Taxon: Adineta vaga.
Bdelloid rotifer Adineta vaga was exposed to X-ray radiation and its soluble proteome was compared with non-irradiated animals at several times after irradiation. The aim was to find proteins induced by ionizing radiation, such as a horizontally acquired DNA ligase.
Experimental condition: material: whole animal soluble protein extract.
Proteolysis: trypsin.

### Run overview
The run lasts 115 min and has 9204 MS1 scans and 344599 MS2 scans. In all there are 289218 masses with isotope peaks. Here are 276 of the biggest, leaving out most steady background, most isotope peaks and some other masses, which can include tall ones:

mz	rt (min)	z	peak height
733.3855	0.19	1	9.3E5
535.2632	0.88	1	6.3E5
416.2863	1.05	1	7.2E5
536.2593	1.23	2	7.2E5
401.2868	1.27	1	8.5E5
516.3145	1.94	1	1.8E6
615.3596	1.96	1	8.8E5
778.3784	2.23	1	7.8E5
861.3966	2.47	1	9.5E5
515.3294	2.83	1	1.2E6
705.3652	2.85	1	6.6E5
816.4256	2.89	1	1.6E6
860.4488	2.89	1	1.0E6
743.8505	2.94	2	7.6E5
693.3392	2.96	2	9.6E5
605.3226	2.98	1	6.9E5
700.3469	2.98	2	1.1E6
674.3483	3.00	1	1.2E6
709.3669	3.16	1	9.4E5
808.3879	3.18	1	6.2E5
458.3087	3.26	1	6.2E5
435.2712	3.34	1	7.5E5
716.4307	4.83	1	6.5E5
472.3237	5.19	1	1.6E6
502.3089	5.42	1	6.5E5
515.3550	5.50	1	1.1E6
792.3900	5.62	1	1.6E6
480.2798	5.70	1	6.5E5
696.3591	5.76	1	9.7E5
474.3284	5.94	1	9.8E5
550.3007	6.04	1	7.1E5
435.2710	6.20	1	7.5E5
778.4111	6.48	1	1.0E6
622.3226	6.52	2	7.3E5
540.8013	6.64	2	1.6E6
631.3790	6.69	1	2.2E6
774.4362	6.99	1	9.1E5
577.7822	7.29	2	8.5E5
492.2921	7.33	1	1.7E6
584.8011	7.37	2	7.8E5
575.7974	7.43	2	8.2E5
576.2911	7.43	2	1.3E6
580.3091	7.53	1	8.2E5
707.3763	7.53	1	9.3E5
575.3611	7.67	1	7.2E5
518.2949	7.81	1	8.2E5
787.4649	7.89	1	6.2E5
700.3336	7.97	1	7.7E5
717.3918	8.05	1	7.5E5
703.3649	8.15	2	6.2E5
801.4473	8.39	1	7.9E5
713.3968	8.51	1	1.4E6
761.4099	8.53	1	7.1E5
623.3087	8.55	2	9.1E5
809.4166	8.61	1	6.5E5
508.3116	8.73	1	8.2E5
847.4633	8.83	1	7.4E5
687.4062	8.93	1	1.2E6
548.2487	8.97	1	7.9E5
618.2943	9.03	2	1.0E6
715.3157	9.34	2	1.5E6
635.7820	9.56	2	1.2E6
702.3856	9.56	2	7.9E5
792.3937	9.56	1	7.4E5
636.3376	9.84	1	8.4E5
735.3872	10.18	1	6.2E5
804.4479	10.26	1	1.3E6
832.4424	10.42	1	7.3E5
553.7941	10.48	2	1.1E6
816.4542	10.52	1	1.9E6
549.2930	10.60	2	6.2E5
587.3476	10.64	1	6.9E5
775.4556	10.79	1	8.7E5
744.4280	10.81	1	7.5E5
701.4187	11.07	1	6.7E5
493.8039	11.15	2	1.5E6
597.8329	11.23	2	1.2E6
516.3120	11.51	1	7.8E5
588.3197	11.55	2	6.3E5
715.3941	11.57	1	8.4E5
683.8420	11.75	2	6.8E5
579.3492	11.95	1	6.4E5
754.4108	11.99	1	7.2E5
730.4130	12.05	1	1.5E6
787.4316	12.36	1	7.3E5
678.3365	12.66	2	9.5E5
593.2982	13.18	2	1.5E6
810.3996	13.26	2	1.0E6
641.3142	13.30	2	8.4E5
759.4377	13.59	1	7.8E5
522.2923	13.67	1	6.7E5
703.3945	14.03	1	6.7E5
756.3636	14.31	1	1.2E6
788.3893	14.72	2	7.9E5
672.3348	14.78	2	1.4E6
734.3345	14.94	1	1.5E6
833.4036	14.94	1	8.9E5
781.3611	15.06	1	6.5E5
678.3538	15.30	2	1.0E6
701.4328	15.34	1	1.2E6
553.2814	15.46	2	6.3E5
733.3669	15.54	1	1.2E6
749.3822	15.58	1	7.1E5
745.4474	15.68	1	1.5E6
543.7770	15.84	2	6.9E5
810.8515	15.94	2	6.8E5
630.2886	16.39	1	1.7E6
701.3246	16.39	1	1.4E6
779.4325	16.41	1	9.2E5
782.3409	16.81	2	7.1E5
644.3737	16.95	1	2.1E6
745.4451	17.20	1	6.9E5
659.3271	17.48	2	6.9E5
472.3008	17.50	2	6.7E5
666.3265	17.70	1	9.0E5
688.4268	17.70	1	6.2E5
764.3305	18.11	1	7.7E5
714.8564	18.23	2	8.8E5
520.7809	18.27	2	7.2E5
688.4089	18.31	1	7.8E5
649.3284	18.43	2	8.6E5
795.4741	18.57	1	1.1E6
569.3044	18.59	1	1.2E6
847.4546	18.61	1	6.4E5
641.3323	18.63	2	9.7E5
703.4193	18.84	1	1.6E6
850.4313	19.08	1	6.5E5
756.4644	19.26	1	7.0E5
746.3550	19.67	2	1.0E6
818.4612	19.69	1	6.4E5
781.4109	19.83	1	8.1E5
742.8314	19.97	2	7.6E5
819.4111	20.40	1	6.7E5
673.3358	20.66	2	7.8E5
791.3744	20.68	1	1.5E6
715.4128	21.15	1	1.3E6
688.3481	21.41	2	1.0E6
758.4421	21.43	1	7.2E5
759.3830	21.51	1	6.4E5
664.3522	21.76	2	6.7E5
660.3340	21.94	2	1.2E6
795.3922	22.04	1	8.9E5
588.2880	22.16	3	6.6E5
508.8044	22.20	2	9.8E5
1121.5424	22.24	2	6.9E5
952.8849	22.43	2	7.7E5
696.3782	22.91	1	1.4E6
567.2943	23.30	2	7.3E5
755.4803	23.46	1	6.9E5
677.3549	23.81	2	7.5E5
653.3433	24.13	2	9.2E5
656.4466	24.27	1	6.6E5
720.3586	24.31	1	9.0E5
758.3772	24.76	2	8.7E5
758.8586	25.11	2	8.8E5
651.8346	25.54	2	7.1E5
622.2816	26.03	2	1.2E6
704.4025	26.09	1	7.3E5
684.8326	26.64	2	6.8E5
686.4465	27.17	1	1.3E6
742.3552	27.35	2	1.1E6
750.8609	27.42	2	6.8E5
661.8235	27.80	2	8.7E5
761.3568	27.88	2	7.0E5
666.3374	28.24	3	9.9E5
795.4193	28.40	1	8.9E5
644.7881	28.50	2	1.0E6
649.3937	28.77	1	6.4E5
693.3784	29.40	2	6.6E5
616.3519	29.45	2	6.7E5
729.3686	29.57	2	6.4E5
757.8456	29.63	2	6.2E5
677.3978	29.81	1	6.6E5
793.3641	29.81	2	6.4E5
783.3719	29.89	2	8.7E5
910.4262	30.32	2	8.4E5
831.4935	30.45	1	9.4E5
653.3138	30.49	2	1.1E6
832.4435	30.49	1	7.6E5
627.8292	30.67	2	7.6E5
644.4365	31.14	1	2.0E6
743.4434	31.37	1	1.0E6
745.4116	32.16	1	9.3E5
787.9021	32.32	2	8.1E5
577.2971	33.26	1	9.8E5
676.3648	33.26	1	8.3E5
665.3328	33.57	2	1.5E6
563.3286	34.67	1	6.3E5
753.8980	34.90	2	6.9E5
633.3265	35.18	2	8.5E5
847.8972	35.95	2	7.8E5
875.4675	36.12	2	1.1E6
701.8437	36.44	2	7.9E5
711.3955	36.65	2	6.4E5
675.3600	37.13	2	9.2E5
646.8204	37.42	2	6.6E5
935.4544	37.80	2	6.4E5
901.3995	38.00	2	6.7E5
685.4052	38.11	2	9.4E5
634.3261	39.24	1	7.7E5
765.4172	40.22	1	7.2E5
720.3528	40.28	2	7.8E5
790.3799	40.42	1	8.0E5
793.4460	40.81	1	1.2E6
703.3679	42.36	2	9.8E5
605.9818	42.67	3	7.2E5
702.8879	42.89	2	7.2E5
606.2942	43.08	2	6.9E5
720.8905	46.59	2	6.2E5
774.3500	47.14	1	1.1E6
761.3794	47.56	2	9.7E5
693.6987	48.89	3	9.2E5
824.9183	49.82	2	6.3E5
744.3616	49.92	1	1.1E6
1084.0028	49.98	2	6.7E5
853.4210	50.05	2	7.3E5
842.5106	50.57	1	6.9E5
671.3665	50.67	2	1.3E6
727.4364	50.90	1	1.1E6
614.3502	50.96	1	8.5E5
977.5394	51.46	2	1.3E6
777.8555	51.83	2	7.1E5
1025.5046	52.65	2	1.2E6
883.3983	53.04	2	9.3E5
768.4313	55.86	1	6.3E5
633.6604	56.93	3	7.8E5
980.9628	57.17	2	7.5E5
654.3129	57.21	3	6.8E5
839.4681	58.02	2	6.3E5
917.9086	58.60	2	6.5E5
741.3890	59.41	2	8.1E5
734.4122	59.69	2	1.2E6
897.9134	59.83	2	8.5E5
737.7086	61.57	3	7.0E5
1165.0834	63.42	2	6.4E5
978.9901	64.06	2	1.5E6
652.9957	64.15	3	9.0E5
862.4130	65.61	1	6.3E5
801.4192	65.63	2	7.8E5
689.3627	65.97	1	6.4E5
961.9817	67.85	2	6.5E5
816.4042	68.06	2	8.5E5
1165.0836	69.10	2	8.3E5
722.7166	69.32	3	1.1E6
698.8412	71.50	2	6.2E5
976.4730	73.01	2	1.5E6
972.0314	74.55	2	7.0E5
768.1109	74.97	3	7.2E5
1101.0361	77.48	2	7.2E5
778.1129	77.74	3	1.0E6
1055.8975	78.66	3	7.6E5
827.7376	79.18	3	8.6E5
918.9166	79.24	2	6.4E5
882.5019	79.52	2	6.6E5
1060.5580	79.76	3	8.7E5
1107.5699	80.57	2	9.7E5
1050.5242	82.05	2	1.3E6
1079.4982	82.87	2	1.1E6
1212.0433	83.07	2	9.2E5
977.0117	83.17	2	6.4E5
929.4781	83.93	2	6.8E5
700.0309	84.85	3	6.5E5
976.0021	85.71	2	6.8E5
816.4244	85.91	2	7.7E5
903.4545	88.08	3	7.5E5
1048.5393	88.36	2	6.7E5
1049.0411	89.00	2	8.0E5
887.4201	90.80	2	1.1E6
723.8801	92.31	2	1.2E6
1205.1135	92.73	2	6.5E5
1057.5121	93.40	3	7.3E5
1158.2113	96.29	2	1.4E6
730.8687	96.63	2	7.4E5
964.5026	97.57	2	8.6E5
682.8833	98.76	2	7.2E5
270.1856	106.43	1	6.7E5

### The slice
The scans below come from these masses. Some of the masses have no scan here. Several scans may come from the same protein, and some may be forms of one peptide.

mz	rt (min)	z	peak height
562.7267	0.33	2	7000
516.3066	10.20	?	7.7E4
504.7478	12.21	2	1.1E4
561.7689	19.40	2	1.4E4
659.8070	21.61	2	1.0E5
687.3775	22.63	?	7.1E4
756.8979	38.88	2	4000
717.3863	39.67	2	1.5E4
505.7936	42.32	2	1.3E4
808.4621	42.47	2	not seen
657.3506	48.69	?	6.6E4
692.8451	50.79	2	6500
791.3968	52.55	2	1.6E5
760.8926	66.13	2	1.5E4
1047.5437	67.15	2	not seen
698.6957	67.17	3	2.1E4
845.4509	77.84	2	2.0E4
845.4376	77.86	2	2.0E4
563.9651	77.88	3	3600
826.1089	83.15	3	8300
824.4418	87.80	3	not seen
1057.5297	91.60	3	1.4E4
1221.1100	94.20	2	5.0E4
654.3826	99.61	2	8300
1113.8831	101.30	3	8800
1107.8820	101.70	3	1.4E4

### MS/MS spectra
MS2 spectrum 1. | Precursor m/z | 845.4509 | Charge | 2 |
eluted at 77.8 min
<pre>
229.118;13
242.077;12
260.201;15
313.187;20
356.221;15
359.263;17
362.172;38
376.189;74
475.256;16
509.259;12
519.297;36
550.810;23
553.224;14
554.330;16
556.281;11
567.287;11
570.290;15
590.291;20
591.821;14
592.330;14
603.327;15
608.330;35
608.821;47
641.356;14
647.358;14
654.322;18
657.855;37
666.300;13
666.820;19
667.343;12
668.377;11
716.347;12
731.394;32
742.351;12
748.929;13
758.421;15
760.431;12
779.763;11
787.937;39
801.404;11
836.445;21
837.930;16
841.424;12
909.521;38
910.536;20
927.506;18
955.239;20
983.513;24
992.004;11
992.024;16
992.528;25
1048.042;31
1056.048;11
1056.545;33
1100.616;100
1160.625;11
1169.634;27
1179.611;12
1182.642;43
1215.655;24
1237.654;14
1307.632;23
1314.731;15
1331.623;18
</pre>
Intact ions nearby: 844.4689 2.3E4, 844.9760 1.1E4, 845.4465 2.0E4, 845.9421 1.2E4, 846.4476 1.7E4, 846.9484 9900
Candidates, best first:
1) DLFVDPDKLQC(cam)VLK (0.99)
From: a variant or close relative of J domain-containing protein (JYZ213_LOCUS19777, A0A814LYG7, Adineta steineri)
Matched peaks: 229.12 (b2), 260.20 (y2), 359.26 (y3), 362.17 (FVD internal), 376.19 (b3), 475.26 (b4), 519.30 (y4), 550.81 (y9 2+), 590.29 (b5), 608.33 (y10 2+), 647.36 (y5), 657.86 (y11 2+), 731.39 (y12 2+), 760.43 (y6), 787.94 (y13 2+), 836.45 (precursor-H2O 2+), 1100.62 (y9), 1215.66 (y10), 1314.73 (y11), 1331.62 (b11)

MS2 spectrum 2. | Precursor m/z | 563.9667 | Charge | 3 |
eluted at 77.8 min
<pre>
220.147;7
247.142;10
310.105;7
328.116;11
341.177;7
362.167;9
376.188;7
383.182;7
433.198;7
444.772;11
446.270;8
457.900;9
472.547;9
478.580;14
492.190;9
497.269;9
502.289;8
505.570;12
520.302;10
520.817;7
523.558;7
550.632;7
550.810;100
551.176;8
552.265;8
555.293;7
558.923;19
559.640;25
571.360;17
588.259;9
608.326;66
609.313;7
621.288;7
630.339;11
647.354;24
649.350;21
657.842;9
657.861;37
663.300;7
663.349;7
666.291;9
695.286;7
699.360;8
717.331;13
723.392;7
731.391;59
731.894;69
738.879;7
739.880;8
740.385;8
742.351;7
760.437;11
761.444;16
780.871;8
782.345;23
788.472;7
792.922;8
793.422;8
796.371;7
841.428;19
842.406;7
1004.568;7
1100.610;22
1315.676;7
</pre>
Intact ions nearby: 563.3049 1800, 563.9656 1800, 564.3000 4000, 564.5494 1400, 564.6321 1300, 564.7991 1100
Same neutral mass as scan 1, at another charge and at about the same time. Recurring here: that scan's b3, y5, y6, y9, y9 2+, y10 2+, y11 2+ and y12 2+.
Candidates, best first:
1) DLFVDPDKLQC(cam)VLK (0.99)
From: a variant or close relative of J domain-containing protein (JYZ213_LOCUS19777, A0A814LYG7, Adineta steineri)
Matched peaks: 328.12 (DPD internal), 376.19 (b3), 444.77 (y7 2+), 502.29 (y8 2+), 550.81 (y9 2+), 608.33 (y10 2+), 630.34 (y5-NH3), 647.35 (y5), 649.35 (y11-NH3 2+), 657.86 (y11 2+), 731.39 (y12 2+), 731.89 (y12 2+ 13C), 760.44 (y6), 1100.61 (y9)

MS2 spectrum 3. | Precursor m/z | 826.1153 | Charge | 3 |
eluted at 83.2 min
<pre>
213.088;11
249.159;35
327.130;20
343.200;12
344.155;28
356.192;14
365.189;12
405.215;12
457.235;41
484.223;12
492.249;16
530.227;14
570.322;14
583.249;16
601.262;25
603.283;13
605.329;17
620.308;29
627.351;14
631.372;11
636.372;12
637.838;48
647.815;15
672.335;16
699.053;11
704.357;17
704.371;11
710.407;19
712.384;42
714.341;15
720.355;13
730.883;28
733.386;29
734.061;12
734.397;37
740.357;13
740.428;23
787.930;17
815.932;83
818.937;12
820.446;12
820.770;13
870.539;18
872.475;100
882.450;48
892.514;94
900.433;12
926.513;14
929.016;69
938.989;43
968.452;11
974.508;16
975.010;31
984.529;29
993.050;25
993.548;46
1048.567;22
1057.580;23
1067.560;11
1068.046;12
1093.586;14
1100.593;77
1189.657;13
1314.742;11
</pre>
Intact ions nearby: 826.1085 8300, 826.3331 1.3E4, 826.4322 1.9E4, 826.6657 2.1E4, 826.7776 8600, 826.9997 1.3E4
Candidates, best first:
1) YLSQQLLGLWSTGHPTTYGLLK (0.90)
From: J domain-containing protein (JYZ213_LOCUS19777, A0A814LYG7, Adineta steineri)
Matched peaks: 249.16 (a2), 344.16 (SQQ internal), 492.25 (b4), 603.28 (b5-NH3), 620.31 (b5), 637.84 (y12 2+), 730.88 (y13 2+), 733.39 (b6), 734.06 (y20 3+), 815.93 (y15 2+), 820.45 (precursor-NH3 3+), 872.48 (y16 2+), 892.51 (y8), 929.02 (y17 2+), 984.53 (y18-NH3 2+), 993.05 (y18 2+), 993.55 (y18 2+ 13C), 1048.57 (y19-NH3 2+), 1100.59 (y20 2+)

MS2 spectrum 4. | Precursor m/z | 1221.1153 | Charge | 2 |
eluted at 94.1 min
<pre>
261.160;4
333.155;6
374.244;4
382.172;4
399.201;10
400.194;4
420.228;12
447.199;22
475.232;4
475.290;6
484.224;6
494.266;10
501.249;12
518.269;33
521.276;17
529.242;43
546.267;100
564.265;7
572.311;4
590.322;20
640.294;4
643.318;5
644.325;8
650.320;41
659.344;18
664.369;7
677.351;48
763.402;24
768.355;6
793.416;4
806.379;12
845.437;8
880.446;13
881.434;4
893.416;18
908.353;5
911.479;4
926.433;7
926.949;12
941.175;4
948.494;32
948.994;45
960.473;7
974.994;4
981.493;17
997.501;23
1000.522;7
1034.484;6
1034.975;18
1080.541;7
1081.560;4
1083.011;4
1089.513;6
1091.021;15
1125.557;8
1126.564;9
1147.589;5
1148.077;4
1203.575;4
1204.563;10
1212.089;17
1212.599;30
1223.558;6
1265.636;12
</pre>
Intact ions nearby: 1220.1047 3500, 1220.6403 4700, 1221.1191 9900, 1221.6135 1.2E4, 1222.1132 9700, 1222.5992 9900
Candidates, best first:
1) FNANVPYSGLINAVTSEGLFAEK (0.99)
From: J domain-containing protein (JYZ213_LOCUS19777, A0A814LYG7, Adineta steineri)
Matched peaks: 261.16 (LF internal), 333.16 (b3), 399.20 (NANV internal), 447.20 (b4), 494.27 (y4), 518.27 (a5), 529.24 (b5-NH3), 546.27 (b5), 590.32 (y5-NH3), 643.32 (b6), 664.37 (y6), 793.42 (y7), 806.38 (b7), 880.45 (y8), 893.42 (b8), 948.49 (y18 2+), 948.99 (y18 2+ 13C), 981.49 (y9), 1080.54 (y10), 1081.56 (y21-H2O 2+), 1147.59 (y22 2+), 1212.60 (precursor-NH3 2+), 1265.64 (y12)

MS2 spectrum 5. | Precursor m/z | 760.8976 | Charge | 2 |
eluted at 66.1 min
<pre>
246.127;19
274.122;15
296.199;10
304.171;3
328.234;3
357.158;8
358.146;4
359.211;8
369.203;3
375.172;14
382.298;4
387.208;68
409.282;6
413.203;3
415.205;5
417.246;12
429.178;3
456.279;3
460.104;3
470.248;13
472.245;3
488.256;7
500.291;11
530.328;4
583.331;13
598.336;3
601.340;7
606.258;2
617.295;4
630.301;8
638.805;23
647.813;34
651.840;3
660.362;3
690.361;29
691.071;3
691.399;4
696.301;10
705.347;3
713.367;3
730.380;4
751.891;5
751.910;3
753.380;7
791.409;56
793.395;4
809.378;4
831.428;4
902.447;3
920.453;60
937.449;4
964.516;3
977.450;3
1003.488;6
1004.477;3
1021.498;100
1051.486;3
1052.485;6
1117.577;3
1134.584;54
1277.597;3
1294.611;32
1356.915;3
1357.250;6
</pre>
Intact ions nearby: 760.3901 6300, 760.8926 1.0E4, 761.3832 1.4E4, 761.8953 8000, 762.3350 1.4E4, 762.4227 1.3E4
Candidates, best first:
1) ILC(cam)LTETC(cam)LIER (0.50)
2) LLC(cam)LTETC(cam)LIER (0.50)
These differ only by I and L, which have the same mass.
From: J domain-containing protein (JYZ213_LOCUS19777, A0A814LYG7, Adineta steineri)
Matched peaks for the leading candidate: 246.13 (LC(cam)-CO internal), 274.12 (LC(cam) internal), 357.16 (C(cam)LT-H2O internal), 359.21 (a3), 375.17 (C(cam)LT internal), 387.21 (b3), 417.25 (y3), 488.26 (LC(cam)LT internal), 500.29 (b4), 530.33 (y4), 583.33 (b5-H2O), 601.34 (b5), 638.81 (y10-H2O 2+), 647.81 (y10 2+), 690.36 (y5), 730.38 (b6), 751.89 (precursor-H2O 2+), 791.41 (y6), 831.43 (b7), 902.45 (y7-H2O), 920.45 (y7), 1003.49 (y8-H2O), 1004.48 (y8-NH3), 1021.50 (y8), 1134.58 (y9), 1277.60 (y10-NH3), 1294.61 (y10)

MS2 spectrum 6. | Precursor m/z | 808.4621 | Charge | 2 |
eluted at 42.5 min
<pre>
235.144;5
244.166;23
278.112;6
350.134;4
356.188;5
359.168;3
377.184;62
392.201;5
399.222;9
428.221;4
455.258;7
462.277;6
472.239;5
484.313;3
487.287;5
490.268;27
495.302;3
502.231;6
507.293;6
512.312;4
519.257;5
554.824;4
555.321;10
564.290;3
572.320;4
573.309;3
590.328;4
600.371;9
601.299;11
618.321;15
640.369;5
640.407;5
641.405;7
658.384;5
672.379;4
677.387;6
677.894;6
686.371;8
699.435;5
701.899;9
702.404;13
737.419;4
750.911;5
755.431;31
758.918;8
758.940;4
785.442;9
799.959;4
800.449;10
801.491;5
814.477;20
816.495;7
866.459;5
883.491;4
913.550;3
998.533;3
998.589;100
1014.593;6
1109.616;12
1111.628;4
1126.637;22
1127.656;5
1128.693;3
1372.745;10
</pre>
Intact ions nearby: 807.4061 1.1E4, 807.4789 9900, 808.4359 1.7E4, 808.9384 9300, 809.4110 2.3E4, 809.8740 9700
Candidates, best first:
1) VYNLQPTTVLKDPK (0.99)
From: a variant or close relative of J domain-containing protein (JYZ213_LOCUS19777, A0A814LYG7, Adineta steineri)
Matched peaks: 235.14 (a2), 244.17 (y2), 278.11 (YN internal), 359.17 (b3-H2O), 377.18 (b3), 399.22 (PTTV internal), 487.29 (y4), 490.27 (b4), 519.26 (YNLQ internal), 554.82 (y10-H2O 2+), 555.32 (y10-NH3 2+), 590.33 (a5), 600.37 (y5), 601.30 (b5-NH3), 618.32 (b5), 677.39 (y12 2+), 677.89 (y12 2+ 13C), 699.44 (y6), 758.92 (y13 2+), 998.53 (b9-H2O), 998.59 (y9), 1109.62 (y10-NH3), 1111.63 (b10-H2O), 1126.64 (y10), 1372.75 (b12)

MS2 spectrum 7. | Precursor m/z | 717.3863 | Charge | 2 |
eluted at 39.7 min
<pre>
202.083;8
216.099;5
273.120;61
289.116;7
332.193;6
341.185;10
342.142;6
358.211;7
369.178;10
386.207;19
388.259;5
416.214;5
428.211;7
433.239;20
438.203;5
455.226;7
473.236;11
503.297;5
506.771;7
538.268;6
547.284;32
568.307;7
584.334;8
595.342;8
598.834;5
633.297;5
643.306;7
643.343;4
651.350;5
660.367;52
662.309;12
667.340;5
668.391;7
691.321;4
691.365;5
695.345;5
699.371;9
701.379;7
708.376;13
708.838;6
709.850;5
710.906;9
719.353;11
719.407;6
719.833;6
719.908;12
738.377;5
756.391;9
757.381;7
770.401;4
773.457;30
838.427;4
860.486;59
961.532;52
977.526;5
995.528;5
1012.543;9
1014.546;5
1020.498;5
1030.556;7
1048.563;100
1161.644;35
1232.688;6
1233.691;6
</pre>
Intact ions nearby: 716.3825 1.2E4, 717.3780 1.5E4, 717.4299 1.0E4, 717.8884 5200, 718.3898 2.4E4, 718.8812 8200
Candidates, best first:
1) SNALSTSIINTANK (0.99)
From: J domain-containing protein (JYZ213_LOCUS19777, A0A814LYG7, Adineta steineri)
Matched peaks: 202.08 (b2), 216.10 (NT internal), 273.12 (b3), 332.19 (y3), 358.21 (a4), 369.18 (b4-NH3), 386.21 (b4), 416.21 (y4-NH3), 433.24 (y4), 455.23 (b5-H2O), 473.24 (b5), 547.28 (y5), 643.31 (b7-H2O), 643.34 (y6-NH3), 660.37 (y6), 708.38 (precursor-H2O 2+), 756.39 (b8-H2O), 757.38 (b8-NH3), 773.46 (y7), 860.49 (y8), 961.53 (y9), 1030.56 (y10-H2O), 1048.56 (y10), 1161.64 (y11), 1232.69 (y12), 1233.69 (y12 13C)

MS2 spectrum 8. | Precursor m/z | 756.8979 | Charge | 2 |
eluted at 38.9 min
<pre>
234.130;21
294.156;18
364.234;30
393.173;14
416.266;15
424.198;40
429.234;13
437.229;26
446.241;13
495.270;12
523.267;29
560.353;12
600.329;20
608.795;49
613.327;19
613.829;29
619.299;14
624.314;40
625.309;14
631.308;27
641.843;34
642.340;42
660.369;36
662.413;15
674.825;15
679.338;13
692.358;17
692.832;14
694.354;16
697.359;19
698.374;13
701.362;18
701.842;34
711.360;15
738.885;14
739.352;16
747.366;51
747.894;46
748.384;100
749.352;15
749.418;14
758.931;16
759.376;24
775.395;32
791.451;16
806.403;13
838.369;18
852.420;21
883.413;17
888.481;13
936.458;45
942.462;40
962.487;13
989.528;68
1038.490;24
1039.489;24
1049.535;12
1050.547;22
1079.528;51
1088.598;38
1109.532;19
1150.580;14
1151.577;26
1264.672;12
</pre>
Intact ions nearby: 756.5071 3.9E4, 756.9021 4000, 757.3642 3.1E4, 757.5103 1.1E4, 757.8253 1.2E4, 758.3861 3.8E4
Candidates, best first:
1) TQGHVTIDTLVDGR at M+1 (0.90)
From: Ubiquitinyl hydrolase 1 (OXD698_LOCUS9034, A0A818R4D4, Adineta steineri)
Matched peaks: 294.16 (GHV internal), 424.20 (b4), 429.23 (VTID internal), 446.24 (y4), 495.27 (y9 2+), 523.27 (b5), 613.33 (y11 2+), 613.83 (y11 2+ 13C), 624.31 (b6), 641.84 (y12 2+), 642.34 (y12 2+ 13C), 660.37 (y6), 697.36 (y13-NH3 2+), 747.89 (precursor-NH3 2+), 775.40 (y7), 852.42 (b8), 888.48 (y8), 936.46 (b9-NH3), 989.53 (y9), 1049.54 (b10-NH3), 1050.55 (b10-NH3 13C), 1088.60 (y10), 1264.67 (y12-H2O)

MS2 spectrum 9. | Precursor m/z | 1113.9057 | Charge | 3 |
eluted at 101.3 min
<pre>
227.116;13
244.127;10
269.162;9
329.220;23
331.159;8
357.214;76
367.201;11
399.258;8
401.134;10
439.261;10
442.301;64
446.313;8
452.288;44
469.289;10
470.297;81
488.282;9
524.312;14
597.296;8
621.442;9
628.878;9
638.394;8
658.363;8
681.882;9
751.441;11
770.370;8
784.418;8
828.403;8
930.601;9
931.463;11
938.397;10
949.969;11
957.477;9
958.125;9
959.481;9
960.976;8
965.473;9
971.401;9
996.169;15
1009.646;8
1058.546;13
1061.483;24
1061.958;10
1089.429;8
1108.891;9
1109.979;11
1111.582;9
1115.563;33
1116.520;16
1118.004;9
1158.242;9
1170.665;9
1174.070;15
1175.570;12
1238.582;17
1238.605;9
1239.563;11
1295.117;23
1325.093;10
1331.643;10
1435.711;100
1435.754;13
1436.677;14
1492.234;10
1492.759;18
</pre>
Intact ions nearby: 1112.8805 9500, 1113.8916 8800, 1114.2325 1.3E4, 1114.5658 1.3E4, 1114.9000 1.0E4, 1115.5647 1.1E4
Candidates, best first:
1) ATALLPIAIELLYYTLDC(cam)SELNC(cam)EELRR (0.60)
2) other (0.40)
From: a variant or close relative of J domain-containing protein (JYZ213_LOCUS19777, A0A814LYG7, Adineta steineri), if the peptide is right
Matched peaks: 244.13 (b3), 329.22 (a4), 357.21 (b4), 399.26 (TALL internal), 442.30 (a5), 452.29 (b5-H2O), 470.30 (b5), 524.31 (PIAIE internal), 1174.07 (y18 2+), 1238.58 (y19 2+), 1295.12 (y20 2+), 1435.71 (y23 2+), 1492.23 (y24 2+)

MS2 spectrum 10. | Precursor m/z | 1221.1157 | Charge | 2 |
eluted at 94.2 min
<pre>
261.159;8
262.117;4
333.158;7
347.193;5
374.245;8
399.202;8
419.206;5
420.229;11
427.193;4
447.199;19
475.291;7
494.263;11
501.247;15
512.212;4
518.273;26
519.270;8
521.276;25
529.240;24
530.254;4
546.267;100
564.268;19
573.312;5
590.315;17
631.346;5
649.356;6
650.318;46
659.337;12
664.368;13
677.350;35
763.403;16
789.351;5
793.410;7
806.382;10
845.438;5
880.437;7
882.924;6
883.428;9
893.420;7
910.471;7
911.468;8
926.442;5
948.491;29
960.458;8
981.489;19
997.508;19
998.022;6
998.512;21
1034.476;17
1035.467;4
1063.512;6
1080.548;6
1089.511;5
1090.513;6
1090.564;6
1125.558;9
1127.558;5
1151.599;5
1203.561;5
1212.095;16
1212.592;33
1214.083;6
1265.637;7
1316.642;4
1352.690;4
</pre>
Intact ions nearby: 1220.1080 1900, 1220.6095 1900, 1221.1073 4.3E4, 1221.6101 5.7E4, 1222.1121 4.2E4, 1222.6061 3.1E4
The same precursor as scan 4 and at about the same time. Shared peaks include that scan's y4, y6, y7, y8, y9, y10, y12 and y18 2+.
Candidates, best first:
1) FNANVPYSGLINAVTSEGLFAEK (0.99)
From: J domain-containing protein (JYZ213_LOCUS19777, A0A814LYG7, Adineta steineri)
Matched peaks: 261.16 (LF internal), 262.12 (b2), 333.16 (b3), 347.19 (y3), 419.21 (a4), 447.20 (b4), 494.26 (y4), 518.27 (a5), 529.24 (b5-NH3), 546.27 (b5), 590.32 (y5-NH3), 631.35 (PYSGLI internal), 664.37 (y6), 789.35 (b7-NH3), 793.41 (y7), 806.38 (b7), 880.44 (y8), 893.42 (b8), 948.49 (y18 2+), 981.49 (y9), 998.02 (y19 2+), 1063.51 (b10), 1080.55 (y10), 1090.56 (y21 2+), 1151.60 (y11), 1212.59 (precursor-NH3 2+), 1265.64 (y12)

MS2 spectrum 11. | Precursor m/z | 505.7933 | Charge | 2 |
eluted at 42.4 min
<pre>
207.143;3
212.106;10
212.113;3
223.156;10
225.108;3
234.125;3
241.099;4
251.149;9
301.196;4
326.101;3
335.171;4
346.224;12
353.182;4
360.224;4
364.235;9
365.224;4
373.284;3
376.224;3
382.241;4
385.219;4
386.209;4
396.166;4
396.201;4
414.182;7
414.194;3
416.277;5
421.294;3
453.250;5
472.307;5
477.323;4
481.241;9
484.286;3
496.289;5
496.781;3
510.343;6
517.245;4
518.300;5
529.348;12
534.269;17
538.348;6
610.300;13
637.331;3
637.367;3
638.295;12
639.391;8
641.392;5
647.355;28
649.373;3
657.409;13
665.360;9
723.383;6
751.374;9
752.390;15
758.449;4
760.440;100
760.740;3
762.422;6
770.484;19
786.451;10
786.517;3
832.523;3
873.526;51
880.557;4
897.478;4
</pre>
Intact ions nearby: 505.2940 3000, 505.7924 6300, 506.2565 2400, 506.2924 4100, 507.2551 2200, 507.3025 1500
Candidates, best first:
1) HIILMLDR (0.65)
2) other (0.35)
From: J domain-containing protein (JYZ213_LOCUS19777, A0A814LYG7, Adineta steineri), if the peptide is right
Matched peaks: 223.16 (a2), 251.15 (b2), 346.22 (b3-H2O), 364.24 (b3), 385.22 (y3-H2O), 386.21 (y3-NH3), 477.32 (b4), 517.25 (y4-NH3), 534.27 (y4), 647.36 (y5), 760.44 (y6), 873.53 (y7)

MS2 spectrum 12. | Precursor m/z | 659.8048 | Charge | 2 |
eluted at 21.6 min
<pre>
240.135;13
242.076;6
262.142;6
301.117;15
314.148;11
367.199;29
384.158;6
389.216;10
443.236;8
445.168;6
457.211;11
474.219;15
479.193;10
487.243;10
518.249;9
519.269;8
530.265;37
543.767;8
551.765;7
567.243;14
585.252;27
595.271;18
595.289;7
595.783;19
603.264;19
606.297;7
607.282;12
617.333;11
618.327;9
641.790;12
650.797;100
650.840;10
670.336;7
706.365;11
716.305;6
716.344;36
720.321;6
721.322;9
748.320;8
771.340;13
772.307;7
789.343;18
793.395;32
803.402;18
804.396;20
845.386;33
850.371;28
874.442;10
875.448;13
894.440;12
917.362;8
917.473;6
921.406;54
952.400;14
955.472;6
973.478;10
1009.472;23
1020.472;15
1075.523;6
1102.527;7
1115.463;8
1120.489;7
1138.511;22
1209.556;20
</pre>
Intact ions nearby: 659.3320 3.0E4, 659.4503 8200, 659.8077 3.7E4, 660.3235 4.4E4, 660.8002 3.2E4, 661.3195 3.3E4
Candidates, best first:
1) ESEKEWYYGK (0.99)
From: a variant or close relative of J domain-containing protein (JYZ213_LOCUS19777, A0A814LYG7, Adineta steineri)
Matched peaks: 367.20 (y3), 384.16 (YYG internal), 474.22 (b4), 479.19 (EWY internal), 487.24 (y7 2+), 530.27 (y4), 551.77 (y8 2+), 585.25 (b5-H2O), 595.29 (y9 2+), 603.26 (b5), 650.80 (precursor-H2O 2+), 716.34 (y5), 771.34 (b6-H2O), 772.31 (b6-NH3), 789.34 (b6), 845.39 (y6), 952.40 (b7), 955.47 (y7-H2O), 973.48 (y7), 1102.53 (y8), 1115.46 (b8)
Likely also present: NGEVAEDYNGPR (2+), giving 301.12 (b3), 443.24 (y4), 606.30 (y5), 850.37 (y7), 921.41 (y8), 1020.47 (y9)

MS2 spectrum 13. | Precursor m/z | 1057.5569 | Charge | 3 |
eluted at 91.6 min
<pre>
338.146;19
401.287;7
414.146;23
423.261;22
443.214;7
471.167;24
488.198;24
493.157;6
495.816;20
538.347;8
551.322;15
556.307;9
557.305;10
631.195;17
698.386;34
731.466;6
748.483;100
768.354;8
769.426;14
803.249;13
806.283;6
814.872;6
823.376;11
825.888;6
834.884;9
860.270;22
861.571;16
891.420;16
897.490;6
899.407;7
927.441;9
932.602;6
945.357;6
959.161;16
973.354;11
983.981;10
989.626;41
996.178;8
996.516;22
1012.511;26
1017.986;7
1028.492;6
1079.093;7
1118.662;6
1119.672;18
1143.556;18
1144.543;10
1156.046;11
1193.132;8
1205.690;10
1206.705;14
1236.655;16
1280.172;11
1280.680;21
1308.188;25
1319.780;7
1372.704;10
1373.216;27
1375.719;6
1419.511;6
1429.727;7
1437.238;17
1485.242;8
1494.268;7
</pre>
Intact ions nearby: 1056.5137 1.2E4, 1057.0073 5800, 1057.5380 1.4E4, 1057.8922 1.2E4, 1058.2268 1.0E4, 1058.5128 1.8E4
Candidates, best first:
1) AIIEEGSSDIAAHMQDLALSEGALPIHLLR (0.90)
From: J domain-containing protein (JYZ213_LOCUS19777, A0A814LYG7, Adineta steineri)
Matched peaks: 401.29 (y3), 538.35 (y4), 551.32 (y10-NH3 2+), 556.31 (b5), 731.47 (y6-NH3), 748.48 (y6), 768.35 (b15-H2O 2+), 825.89 (b16-H2O 2+), 834.88 (b16 2+), 861.57 (y7), 891.42 (b17 2+), 932.60 (y8), 989.63 (y9), 996.18 (y28 3+), 996.52 (y28 3+ 13C), 1017.99 (b20-H2O 2+), 1118.66 (y10), 1205.69 (y11), 1308.19 (y25 2+), 1372.70 (y26 2+), 1373.22 (y26 2+ 13C), 1437.24 (y27 2+), 1485.24 (y28-NH3 2+)

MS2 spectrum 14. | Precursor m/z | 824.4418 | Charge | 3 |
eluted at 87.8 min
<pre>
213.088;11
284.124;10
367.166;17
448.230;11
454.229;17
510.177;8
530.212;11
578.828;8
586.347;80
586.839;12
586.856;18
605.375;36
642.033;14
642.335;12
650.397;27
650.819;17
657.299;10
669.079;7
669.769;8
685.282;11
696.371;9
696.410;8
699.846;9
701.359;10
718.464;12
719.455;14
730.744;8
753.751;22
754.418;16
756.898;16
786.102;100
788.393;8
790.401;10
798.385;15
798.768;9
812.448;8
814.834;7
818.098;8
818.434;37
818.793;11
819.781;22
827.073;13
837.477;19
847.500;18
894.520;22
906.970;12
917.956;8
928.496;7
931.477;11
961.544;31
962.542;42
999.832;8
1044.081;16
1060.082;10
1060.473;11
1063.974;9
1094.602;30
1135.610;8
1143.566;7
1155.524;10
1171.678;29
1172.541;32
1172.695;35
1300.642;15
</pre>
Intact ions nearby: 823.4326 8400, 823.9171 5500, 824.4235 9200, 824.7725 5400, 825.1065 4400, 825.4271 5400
Candidates, best first:
1) DPATYHIC(cam)TLKPLNEIFALVR (0.99)
From: J domain-containing protein (JYZ213_LOCUS19777, A0A814LYG7, Adineta steineri)
Matched peaks: 213.09 (b2), 284.12 (b3), 367.17 (b4-H2O), 454.23 (PLNE internal), 586.35 (y10 2+), 605.38 (y5), 650.40 (y11 2+), 650.82 (b11 2+), 657.30 (a6), 685.28 (b6), 718.46 (y6), 753.75 (y19 3+), 786.10 (y20 3+), 798.39 (b7), 818.43 (precursor-H2O 3+), 837.48 (y14 2+), 847.50 (y7), 961.54 (y8), 962.54 (y16 2+), 1044.08 (y17 2+), 1094.60 (y18 2+), 1171.68 (y10), 1172.54 (b10), 1300.64 (b11)

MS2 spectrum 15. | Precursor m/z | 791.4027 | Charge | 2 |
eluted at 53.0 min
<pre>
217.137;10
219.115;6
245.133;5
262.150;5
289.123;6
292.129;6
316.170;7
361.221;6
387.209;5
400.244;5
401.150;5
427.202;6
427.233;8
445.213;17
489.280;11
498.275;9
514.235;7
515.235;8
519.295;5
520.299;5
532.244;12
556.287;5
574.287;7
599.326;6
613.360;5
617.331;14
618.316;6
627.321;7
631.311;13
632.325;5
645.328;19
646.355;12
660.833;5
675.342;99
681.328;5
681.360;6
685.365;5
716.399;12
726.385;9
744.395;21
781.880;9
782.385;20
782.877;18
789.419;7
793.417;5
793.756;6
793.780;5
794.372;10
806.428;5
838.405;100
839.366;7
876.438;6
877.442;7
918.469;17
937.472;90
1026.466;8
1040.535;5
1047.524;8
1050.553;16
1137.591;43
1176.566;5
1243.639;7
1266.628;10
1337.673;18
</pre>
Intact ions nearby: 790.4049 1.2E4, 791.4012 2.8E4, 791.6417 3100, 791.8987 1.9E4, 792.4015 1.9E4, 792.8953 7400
Candidates, best first:
1) LMAESLVYGEQVSR (0.99)
From: a variant or close relative of J domain-containing protein (JYZ213_LOCUS19777, A0A814LYG7, Adineta steineri)
Matched peaks: 217.14 (a2), 245.13 (b2), 262.15 (y2), 316.17 (b3), 361.22 (y3), 427.20 (b4-H2O), 445.21 (b4), 489.28 (y4), 514.24 (b5-H2O), 532.24 (b5), 617.33 (a6), 618.32 (y5), 627.32 (b6-H2O), 645.33 (b6), 660.83 (y12-NH3 2+), 675.34 (y6), 716.40 (a7), 726.39 (b7-H2O), 744.40 (b7), 782.39 (precursor-H2O 2+), 782.88 (precursor-NH3 2+), 838.41 (y7), 937.47 (y8), 1050.55 (y9), 1137.59 (y10), 1266.63 (y11), 1337.67 (y12)

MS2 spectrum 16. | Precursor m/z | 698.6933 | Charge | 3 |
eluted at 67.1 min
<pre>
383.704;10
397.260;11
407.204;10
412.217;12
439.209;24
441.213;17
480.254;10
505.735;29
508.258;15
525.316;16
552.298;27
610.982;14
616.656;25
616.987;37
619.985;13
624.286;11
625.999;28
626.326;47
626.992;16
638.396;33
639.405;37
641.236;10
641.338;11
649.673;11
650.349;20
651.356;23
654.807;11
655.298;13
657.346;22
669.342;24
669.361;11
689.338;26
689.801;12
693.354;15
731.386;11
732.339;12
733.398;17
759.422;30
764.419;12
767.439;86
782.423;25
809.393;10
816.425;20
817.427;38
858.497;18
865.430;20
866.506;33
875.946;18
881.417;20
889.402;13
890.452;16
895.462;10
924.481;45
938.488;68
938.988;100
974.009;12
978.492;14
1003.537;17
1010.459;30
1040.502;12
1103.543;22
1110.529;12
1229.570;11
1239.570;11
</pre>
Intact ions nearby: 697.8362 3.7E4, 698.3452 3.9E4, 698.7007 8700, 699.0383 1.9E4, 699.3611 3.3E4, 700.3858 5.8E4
Candidates, best first:
1) FAPFGHLVDDEVEIQHLK (0.90)
From: J domain-containing protein (JYZ213_LOCUS19777, A0A814LYG7, Adineta steineri)
Matched peaks: 397.26 (y3), 525.32 (y4), 638.40 (y5), 649.67 (y17 3+), 767.44 (y6), 816.43 (y14 2+), 866.51 (y7), 938.49 (y16 2+), 938.99 (y16 2+ 13C), 974.01 (y17 2+)

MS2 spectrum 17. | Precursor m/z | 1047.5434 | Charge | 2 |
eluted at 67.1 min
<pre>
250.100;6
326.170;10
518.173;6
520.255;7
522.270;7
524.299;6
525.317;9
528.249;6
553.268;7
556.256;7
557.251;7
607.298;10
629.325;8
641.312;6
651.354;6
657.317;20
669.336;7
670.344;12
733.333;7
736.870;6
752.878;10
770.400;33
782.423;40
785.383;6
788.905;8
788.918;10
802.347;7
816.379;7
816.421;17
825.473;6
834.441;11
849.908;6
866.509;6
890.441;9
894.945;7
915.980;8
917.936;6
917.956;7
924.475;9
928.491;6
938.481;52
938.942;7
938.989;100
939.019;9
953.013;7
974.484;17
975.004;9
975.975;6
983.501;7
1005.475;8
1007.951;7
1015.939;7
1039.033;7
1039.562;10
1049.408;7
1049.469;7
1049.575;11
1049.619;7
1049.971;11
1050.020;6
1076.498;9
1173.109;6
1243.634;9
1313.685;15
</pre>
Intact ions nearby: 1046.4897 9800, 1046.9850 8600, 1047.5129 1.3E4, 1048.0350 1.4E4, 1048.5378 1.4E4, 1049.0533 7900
The same neutral mass as scan 16, at another charge and at about the same time. Recurring here: that scan's y4, y7, y14 2+ and y16 2+.
Candidates, best first:
1) FAPFGHLVDDEVEIQHLK (0.99)
From: J domain-containing protein (JYZ213_LOCUS19777, A0A814LYG7, Adineta steineri)
Matched peaks: 520.26 (b5), 525.32 (y4), 657.32 (b6), 770.40 (b7), 785.38 (b14 2+), 816.42 (y14 2+), 866.51 (y7), 917.94 (b16 2+), 938.48 (y16 2+), 938.99 (y16 2+ 13C), 974.48 (b17 2+), 1039.03 (precursor-NH3 2+)

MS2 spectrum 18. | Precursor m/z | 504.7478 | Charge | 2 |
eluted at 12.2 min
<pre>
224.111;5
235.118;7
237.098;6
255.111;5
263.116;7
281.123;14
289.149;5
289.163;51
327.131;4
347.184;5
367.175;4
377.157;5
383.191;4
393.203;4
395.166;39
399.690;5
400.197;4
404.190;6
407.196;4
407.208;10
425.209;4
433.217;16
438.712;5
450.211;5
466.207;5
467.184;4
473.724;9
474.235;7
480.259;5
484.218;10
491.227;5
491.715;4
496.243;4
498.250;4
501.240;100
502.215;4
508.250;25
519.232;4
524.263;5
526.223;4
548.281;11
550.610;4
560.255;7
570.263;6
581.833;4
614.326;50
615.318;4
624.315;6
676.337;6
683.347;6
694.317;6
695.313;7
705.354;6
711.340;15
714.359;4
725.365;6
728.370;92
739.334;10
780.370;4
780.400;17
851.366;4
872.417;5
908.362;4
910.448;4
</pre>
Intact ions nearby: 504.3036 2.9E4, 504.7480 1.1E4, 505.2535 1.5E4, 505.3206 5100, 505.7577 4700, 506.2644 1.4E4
Candidates, best first:
1) (ac)-THNIPDNR (0.99)
From: J domain-containing protein (JYZ213_LOCUS19777, A0A814LYG7, Adineta steineri)
Matched peaks: 263.12 (b2-H2O), 281.12 (b2), 289.16 (y2), 327.13 (PDN internal), 367.18 (a3), 377.16 (b3-H2O), 395.17 (b3), 404.19 (y3), 433.22 (y7 2+), 480.26 (a4), 484.22 (y4-NH3), 491.23 (b4-NH3), 501.24 (y4), 508.25 (b4), 614.33 (y5), 711.34 (y6-NH3), 728.37 (y6)

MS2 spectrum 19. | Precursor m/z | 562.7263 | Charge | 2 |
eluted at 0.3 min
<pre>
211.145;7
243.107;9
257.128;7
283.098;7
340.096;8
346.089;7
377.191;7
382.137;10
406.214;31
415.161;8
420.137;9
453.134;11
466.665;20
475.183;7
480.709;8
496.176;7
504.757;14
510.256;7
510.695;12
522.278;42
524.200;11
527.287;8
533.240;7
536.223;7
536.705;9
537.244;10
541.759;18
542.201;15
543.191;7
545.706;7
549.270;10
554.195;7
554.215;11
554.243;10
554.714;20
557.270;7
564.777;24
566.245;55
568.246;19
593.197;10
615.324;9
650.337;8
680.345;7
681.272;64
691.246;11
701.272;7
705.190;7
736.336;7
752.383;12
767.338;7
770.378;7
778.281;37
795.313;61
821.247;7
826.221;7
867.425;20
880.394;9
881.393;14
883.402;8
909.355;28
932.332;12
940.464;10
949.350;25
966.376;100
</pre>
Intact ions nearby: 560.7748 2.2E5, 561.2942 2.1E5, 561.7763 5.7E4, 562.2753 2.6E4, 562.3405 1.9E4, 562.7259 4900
Candidates, best first:
1) SAGNNDC(cam)C(cam)VK (0.99)
From: a variant or close relative of J domain-containing protein (JYZ213_LOCUS19777, A0A814LYG7, Adineta steineri)
Matched peaks: 406.21 (y3), 420.14 (C(cam)C(cam)V internal), 475.18 (y8-NH3 2+), 510.70 (y9-NH3 2+), 554.22 (precursor-NH3 2+), 566.25 (y4), 681.27 (y5), 778.28 (y6-NH3), 795.31 (y6), 909.36 (y7), 949.35 (y8-NH3), 966.38 (y8)

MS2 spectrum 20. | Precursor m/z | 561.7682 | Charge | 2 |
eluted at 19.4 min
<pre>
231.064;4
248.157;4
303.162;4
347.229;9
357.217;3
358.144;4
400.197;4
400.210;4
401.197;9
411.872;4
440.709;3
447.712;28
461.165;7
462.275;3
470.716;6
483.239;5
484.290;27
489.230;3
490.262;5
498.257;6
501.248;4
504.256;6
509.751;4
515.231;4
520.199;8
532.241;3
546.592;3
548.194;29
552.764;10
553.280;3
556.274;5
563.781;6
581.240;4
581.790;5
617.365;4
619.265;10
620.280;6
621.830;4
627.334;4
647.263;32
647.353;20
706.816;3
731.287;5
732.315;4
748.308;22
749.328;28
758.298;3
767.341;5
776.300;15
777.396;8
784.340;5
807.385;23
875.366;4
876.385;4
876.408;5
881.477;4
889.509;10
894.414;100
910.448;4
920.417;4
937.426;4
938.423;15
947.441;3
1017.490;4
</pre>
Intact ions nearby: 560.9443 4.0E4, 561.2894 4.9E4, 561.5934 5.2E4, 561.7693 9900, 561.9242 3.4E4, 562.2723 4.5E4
Candidates, best first:
1) DLSC(cam)YHVTK (0.99)
From: J domain-containing protein (JYZ213_LOCUS19777, A0A814LYG7, Adineta steineri)
Matched peaks: 248.16 (y2), 347.23 (y3), 400.20 (YHV internal), 447.71 (y7 2+), 484.29 (y4), 501.25 (YHVT internal), 504.26 (y8 2+), 548.19 (SC(cam)YH internal), 552.76 (precursor-H2O 2+), 647.35 (y5), 748.31 (a6), 758.30 (b6-H2O), 776.30 (b6), 807.39 (y6), 875.37 (b7), 876.41 (y7-H2O), 894.41 (y7)

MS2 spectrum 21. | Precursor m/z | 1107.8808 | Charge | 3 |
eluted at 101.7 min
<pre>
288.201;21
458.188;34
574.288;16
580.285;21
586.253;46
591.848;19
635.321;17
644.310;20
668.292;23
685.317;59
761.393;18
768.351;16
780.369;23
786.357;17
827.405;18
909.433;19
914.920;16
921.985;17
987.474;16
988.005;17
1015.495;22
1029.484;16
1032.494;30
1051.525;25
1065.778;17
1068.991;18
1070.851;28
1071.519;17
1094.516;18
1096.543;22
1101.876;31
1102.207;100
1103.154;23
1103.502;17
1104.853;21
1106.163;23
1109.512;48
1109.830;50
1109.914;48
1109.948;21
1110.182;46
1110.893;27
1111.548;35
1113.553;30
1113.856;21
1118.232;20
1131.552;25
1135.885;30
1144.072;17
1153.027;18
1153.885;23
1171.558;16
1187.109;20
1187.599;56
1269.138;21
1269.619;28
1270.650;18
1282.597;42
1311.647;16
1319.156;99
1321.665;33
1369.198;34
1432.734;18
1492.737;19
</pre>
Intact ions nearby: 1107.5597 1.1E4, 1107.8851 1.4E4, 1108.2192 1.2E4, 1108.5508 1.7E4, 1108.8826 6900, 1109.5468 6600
Candidates, best first:
1) LNDDQVTYSALEMLNTLLQPMHLDYDLR (0.90)
From: J domain-containing protein (JYZ213_LOCUS19777, A0A814LYG7, Adineta steineri)
Matched peaks: 288.20 (y2), 458.19 (b4), 580.29 (y9 2+), 586.25 (b5), 644.31 (y10 2+), 668.29 (b6-NH3), 685.32 (b6), 768.35 (b7-H2O), 786.36 (b7), 1051.53 (y17 2+), 1101.88 (precursor-H2O 3+), 1102.21 (precursor-NH3 3+), 1187.11 (y20 2+), 1269.62 (y10-H2O), 1319.16 (y22 2+), 1432.73 (y24 2+)

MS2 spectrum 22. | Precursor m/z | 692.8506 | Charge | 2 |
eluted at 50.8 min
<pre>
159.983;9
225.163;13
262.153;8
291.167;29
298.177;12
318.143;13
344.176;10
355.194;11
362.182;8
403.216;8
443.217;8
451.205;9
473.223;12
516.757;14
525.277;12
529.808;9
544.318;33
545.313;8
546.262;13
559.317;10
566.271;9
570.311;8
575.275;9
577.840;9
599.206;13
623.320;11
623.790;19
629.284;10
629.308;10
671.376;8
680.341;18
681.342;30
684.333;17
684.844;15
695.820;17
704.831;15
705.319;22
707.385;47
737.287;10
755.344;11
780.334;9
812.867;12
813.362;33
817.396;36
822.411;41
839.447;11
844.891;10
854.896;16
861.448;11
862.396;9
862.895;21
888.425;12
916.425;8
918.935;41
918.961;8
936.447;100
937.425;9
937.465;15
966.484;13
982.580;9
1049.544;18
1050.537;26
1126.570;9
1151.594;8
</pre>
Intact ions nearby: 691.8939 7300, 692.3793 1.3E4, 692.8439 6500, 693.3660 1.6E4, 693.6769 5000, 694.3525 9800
Candidates, best first:
1) SFTLNDYQQLR (0.99)
From: J domain-containing protein (JYZ213_LOCUS19777, A0A814LYG7, Adineta steineri)
Matched peaks: 318.14 (b3-H2O), 516.76 (y8-NH3 2+), 525.28 (y8 2+), 544.32 (y4), 546.26 (b5-NH3), 684.33 (precursor-NH3 2+), 707.39 (y5), 822.41 (y6), 936.45 (y7), 1049.54 (y8)
Likely also present: KIIVDTYGGWGAHGGGAFSGK (3+), giving 291.17 (y3), 623.32 (y7), 680.34 (y8), 817.40 (y9)

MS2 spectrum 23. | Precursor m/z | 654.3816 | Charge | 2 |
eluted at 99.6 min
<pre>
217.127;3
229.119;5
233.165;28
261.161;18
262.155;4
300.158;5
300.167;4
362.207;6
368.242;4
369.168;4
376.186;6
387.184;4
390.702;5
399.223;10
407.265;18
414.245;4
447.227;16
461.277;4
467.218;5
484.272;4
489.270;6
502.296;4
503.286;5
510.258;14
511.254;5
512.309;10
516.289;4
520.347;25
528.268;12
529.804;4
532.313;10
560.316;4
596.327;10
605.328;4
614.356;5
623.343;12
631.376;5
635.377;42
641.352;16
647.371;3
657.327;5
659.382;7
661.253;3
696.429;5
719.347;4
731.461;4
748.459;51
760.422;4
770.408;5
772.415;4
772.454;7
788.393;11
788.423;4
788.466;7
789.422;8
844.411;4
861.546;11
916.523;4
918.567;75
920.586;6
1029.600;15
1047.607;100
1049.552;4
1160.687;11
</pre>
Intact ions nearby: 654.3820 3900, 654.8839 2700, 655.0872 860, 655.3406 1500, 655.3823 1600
Candidates, best first:
1) FLEGLLDIFLK (0.99)
From: J domain-containing protein (JYZ213_LOCUS19777, A0A814LYG7, Adineta steineri)
Matched peaks: 229.12 (LD internal), 233.17 (a2), 261.16 (b2), 300.16 (LEG internal), 362.21 (a3), 376.19 (DIF internal), 399.22 (GLLD internal), 407.27 (y3), 447.23 (b4), 489.27 (LDIF internal), 520.35 (y4), 532.31 (a5), 560.32 (b5), 635.38 (y5), 748.46 (y6), 760.42 (a7), 770.41 (b7-H2O), 788.42 (b7), 861.55 (y7), 918.57 (y8), 1029.60 (y9-H2O), 1047.61 (y9), 1160.69 (y10)

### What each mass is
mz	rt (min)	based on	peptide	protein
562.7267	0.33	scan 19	SAGNNDC(cam)C(cam)VK	a variant or close relative of J domain-containing protein (A0A814LYG7)
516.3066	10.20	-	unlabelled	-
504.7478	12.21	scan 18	(ac)-THNIPDNR	J domain-containing protein (A0A814LYG7)
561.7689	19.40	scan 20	DLSC(cam)YHVTK	J domain-containing protein (A0A814LYG7)
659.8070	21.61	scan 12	ESEKEWYYGK	a variant or close relative of J domain-containing protein (A0A814LYG7)
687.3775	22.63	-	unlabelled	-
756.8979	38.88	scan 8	TQGHVTIDTLVDGR at M+1	Ubiquitinyl hydrolase 1 (A0A818R4D4)
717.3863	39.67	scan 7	SNALSTSIINTANK	J domain-containing protein (A0A814LYG7)
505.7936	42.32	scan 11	HIILMLDR (uncertain)	J domain-containing protein (A0A814LYG7), if the peptide is right
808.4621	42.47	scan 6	VYNLQPTTVLKDPK	a variant or close relative of J domain-containing protein (A0A814LYG7)
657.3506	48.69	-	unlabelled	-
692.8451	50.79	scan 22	SFTLNDYQQLR	J domain-containing protein (A0A814LYG7)
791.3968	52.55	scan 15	LMAESLVYGEQVSR	a variant or close relative of J domain-containing protein (A0A814LYG7)
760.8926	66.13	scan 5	ILC(cam)LTETC(cam)LIER (I or L uncertain)	J domain-containing protein (A0A814LYG7)
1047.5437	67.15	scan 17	FAPFGHLVDDEVEIQHLK	J domain-containing protein (A0A814LYG7)
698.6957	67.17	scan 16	FAPFGHLVDDEVEIQHLK	J domain-containing protein (A0A814LYG7)
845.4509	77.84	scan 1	DLFVDPDKLQC(cam)VLK	a variant or close relative of J domain-containing protein (A0A814LYG7)
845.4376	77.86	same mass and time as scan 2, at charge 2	DLFVDPDKLQC(cam)VLK	a variant or close relative of J domain-containing protein (A0A814LYG7)
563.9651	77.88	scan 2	DLFVDPDKLQC(cam)VLK	a variant or close relative of J domain-containing protein (A0A814LYG7)
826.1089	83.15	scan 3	YLSQQLLGLWSTGHPTTYGLLK	J domain-containing protein (A0A814LYG7)
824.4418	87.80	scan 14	DPATYHIC(cam)TLKPLNEIFALVR	J domain-containing protein (A0A814LYG7)
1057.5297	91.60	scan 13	AIIEEGSSDIAAHMQDLALSEGALPIHLLR	J domain-containing protein (A0A814LYG7)
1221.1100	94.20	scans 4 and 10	FNANVPYSGLINAVTSEGLFAEK	J domain-containing protein (A0A814LYG7)
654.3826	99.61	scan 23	FLEGLLDIFLK	J domain-containing protein (A0A814LYG7)
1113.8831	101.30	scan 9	ATALLPIAIELLYYTLDC(cam)SELNC(cam)EELRR (uncertain)	a variant or close relative of J domain-containing protein (A0A814LYG7), if the peptide is right
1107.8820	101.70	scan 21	LNDDQVTYSALEMLNTLLQPMHLDYDLR	J domain-containing protein (A0A814LYG7)

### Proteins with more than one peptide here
- Scans 1, 2, 3, 4, 5, 6, 7, 10, 12, 13, 14, 15, 16, 17, 18, 19, 20, 21, 22 and 23: 17 peptides of J domain-containing protein (JYZ213_LOCUS19777, A0A814LYG7, Adineta steineri) or of its close relatives. Scans 9 and 11 may belong here too.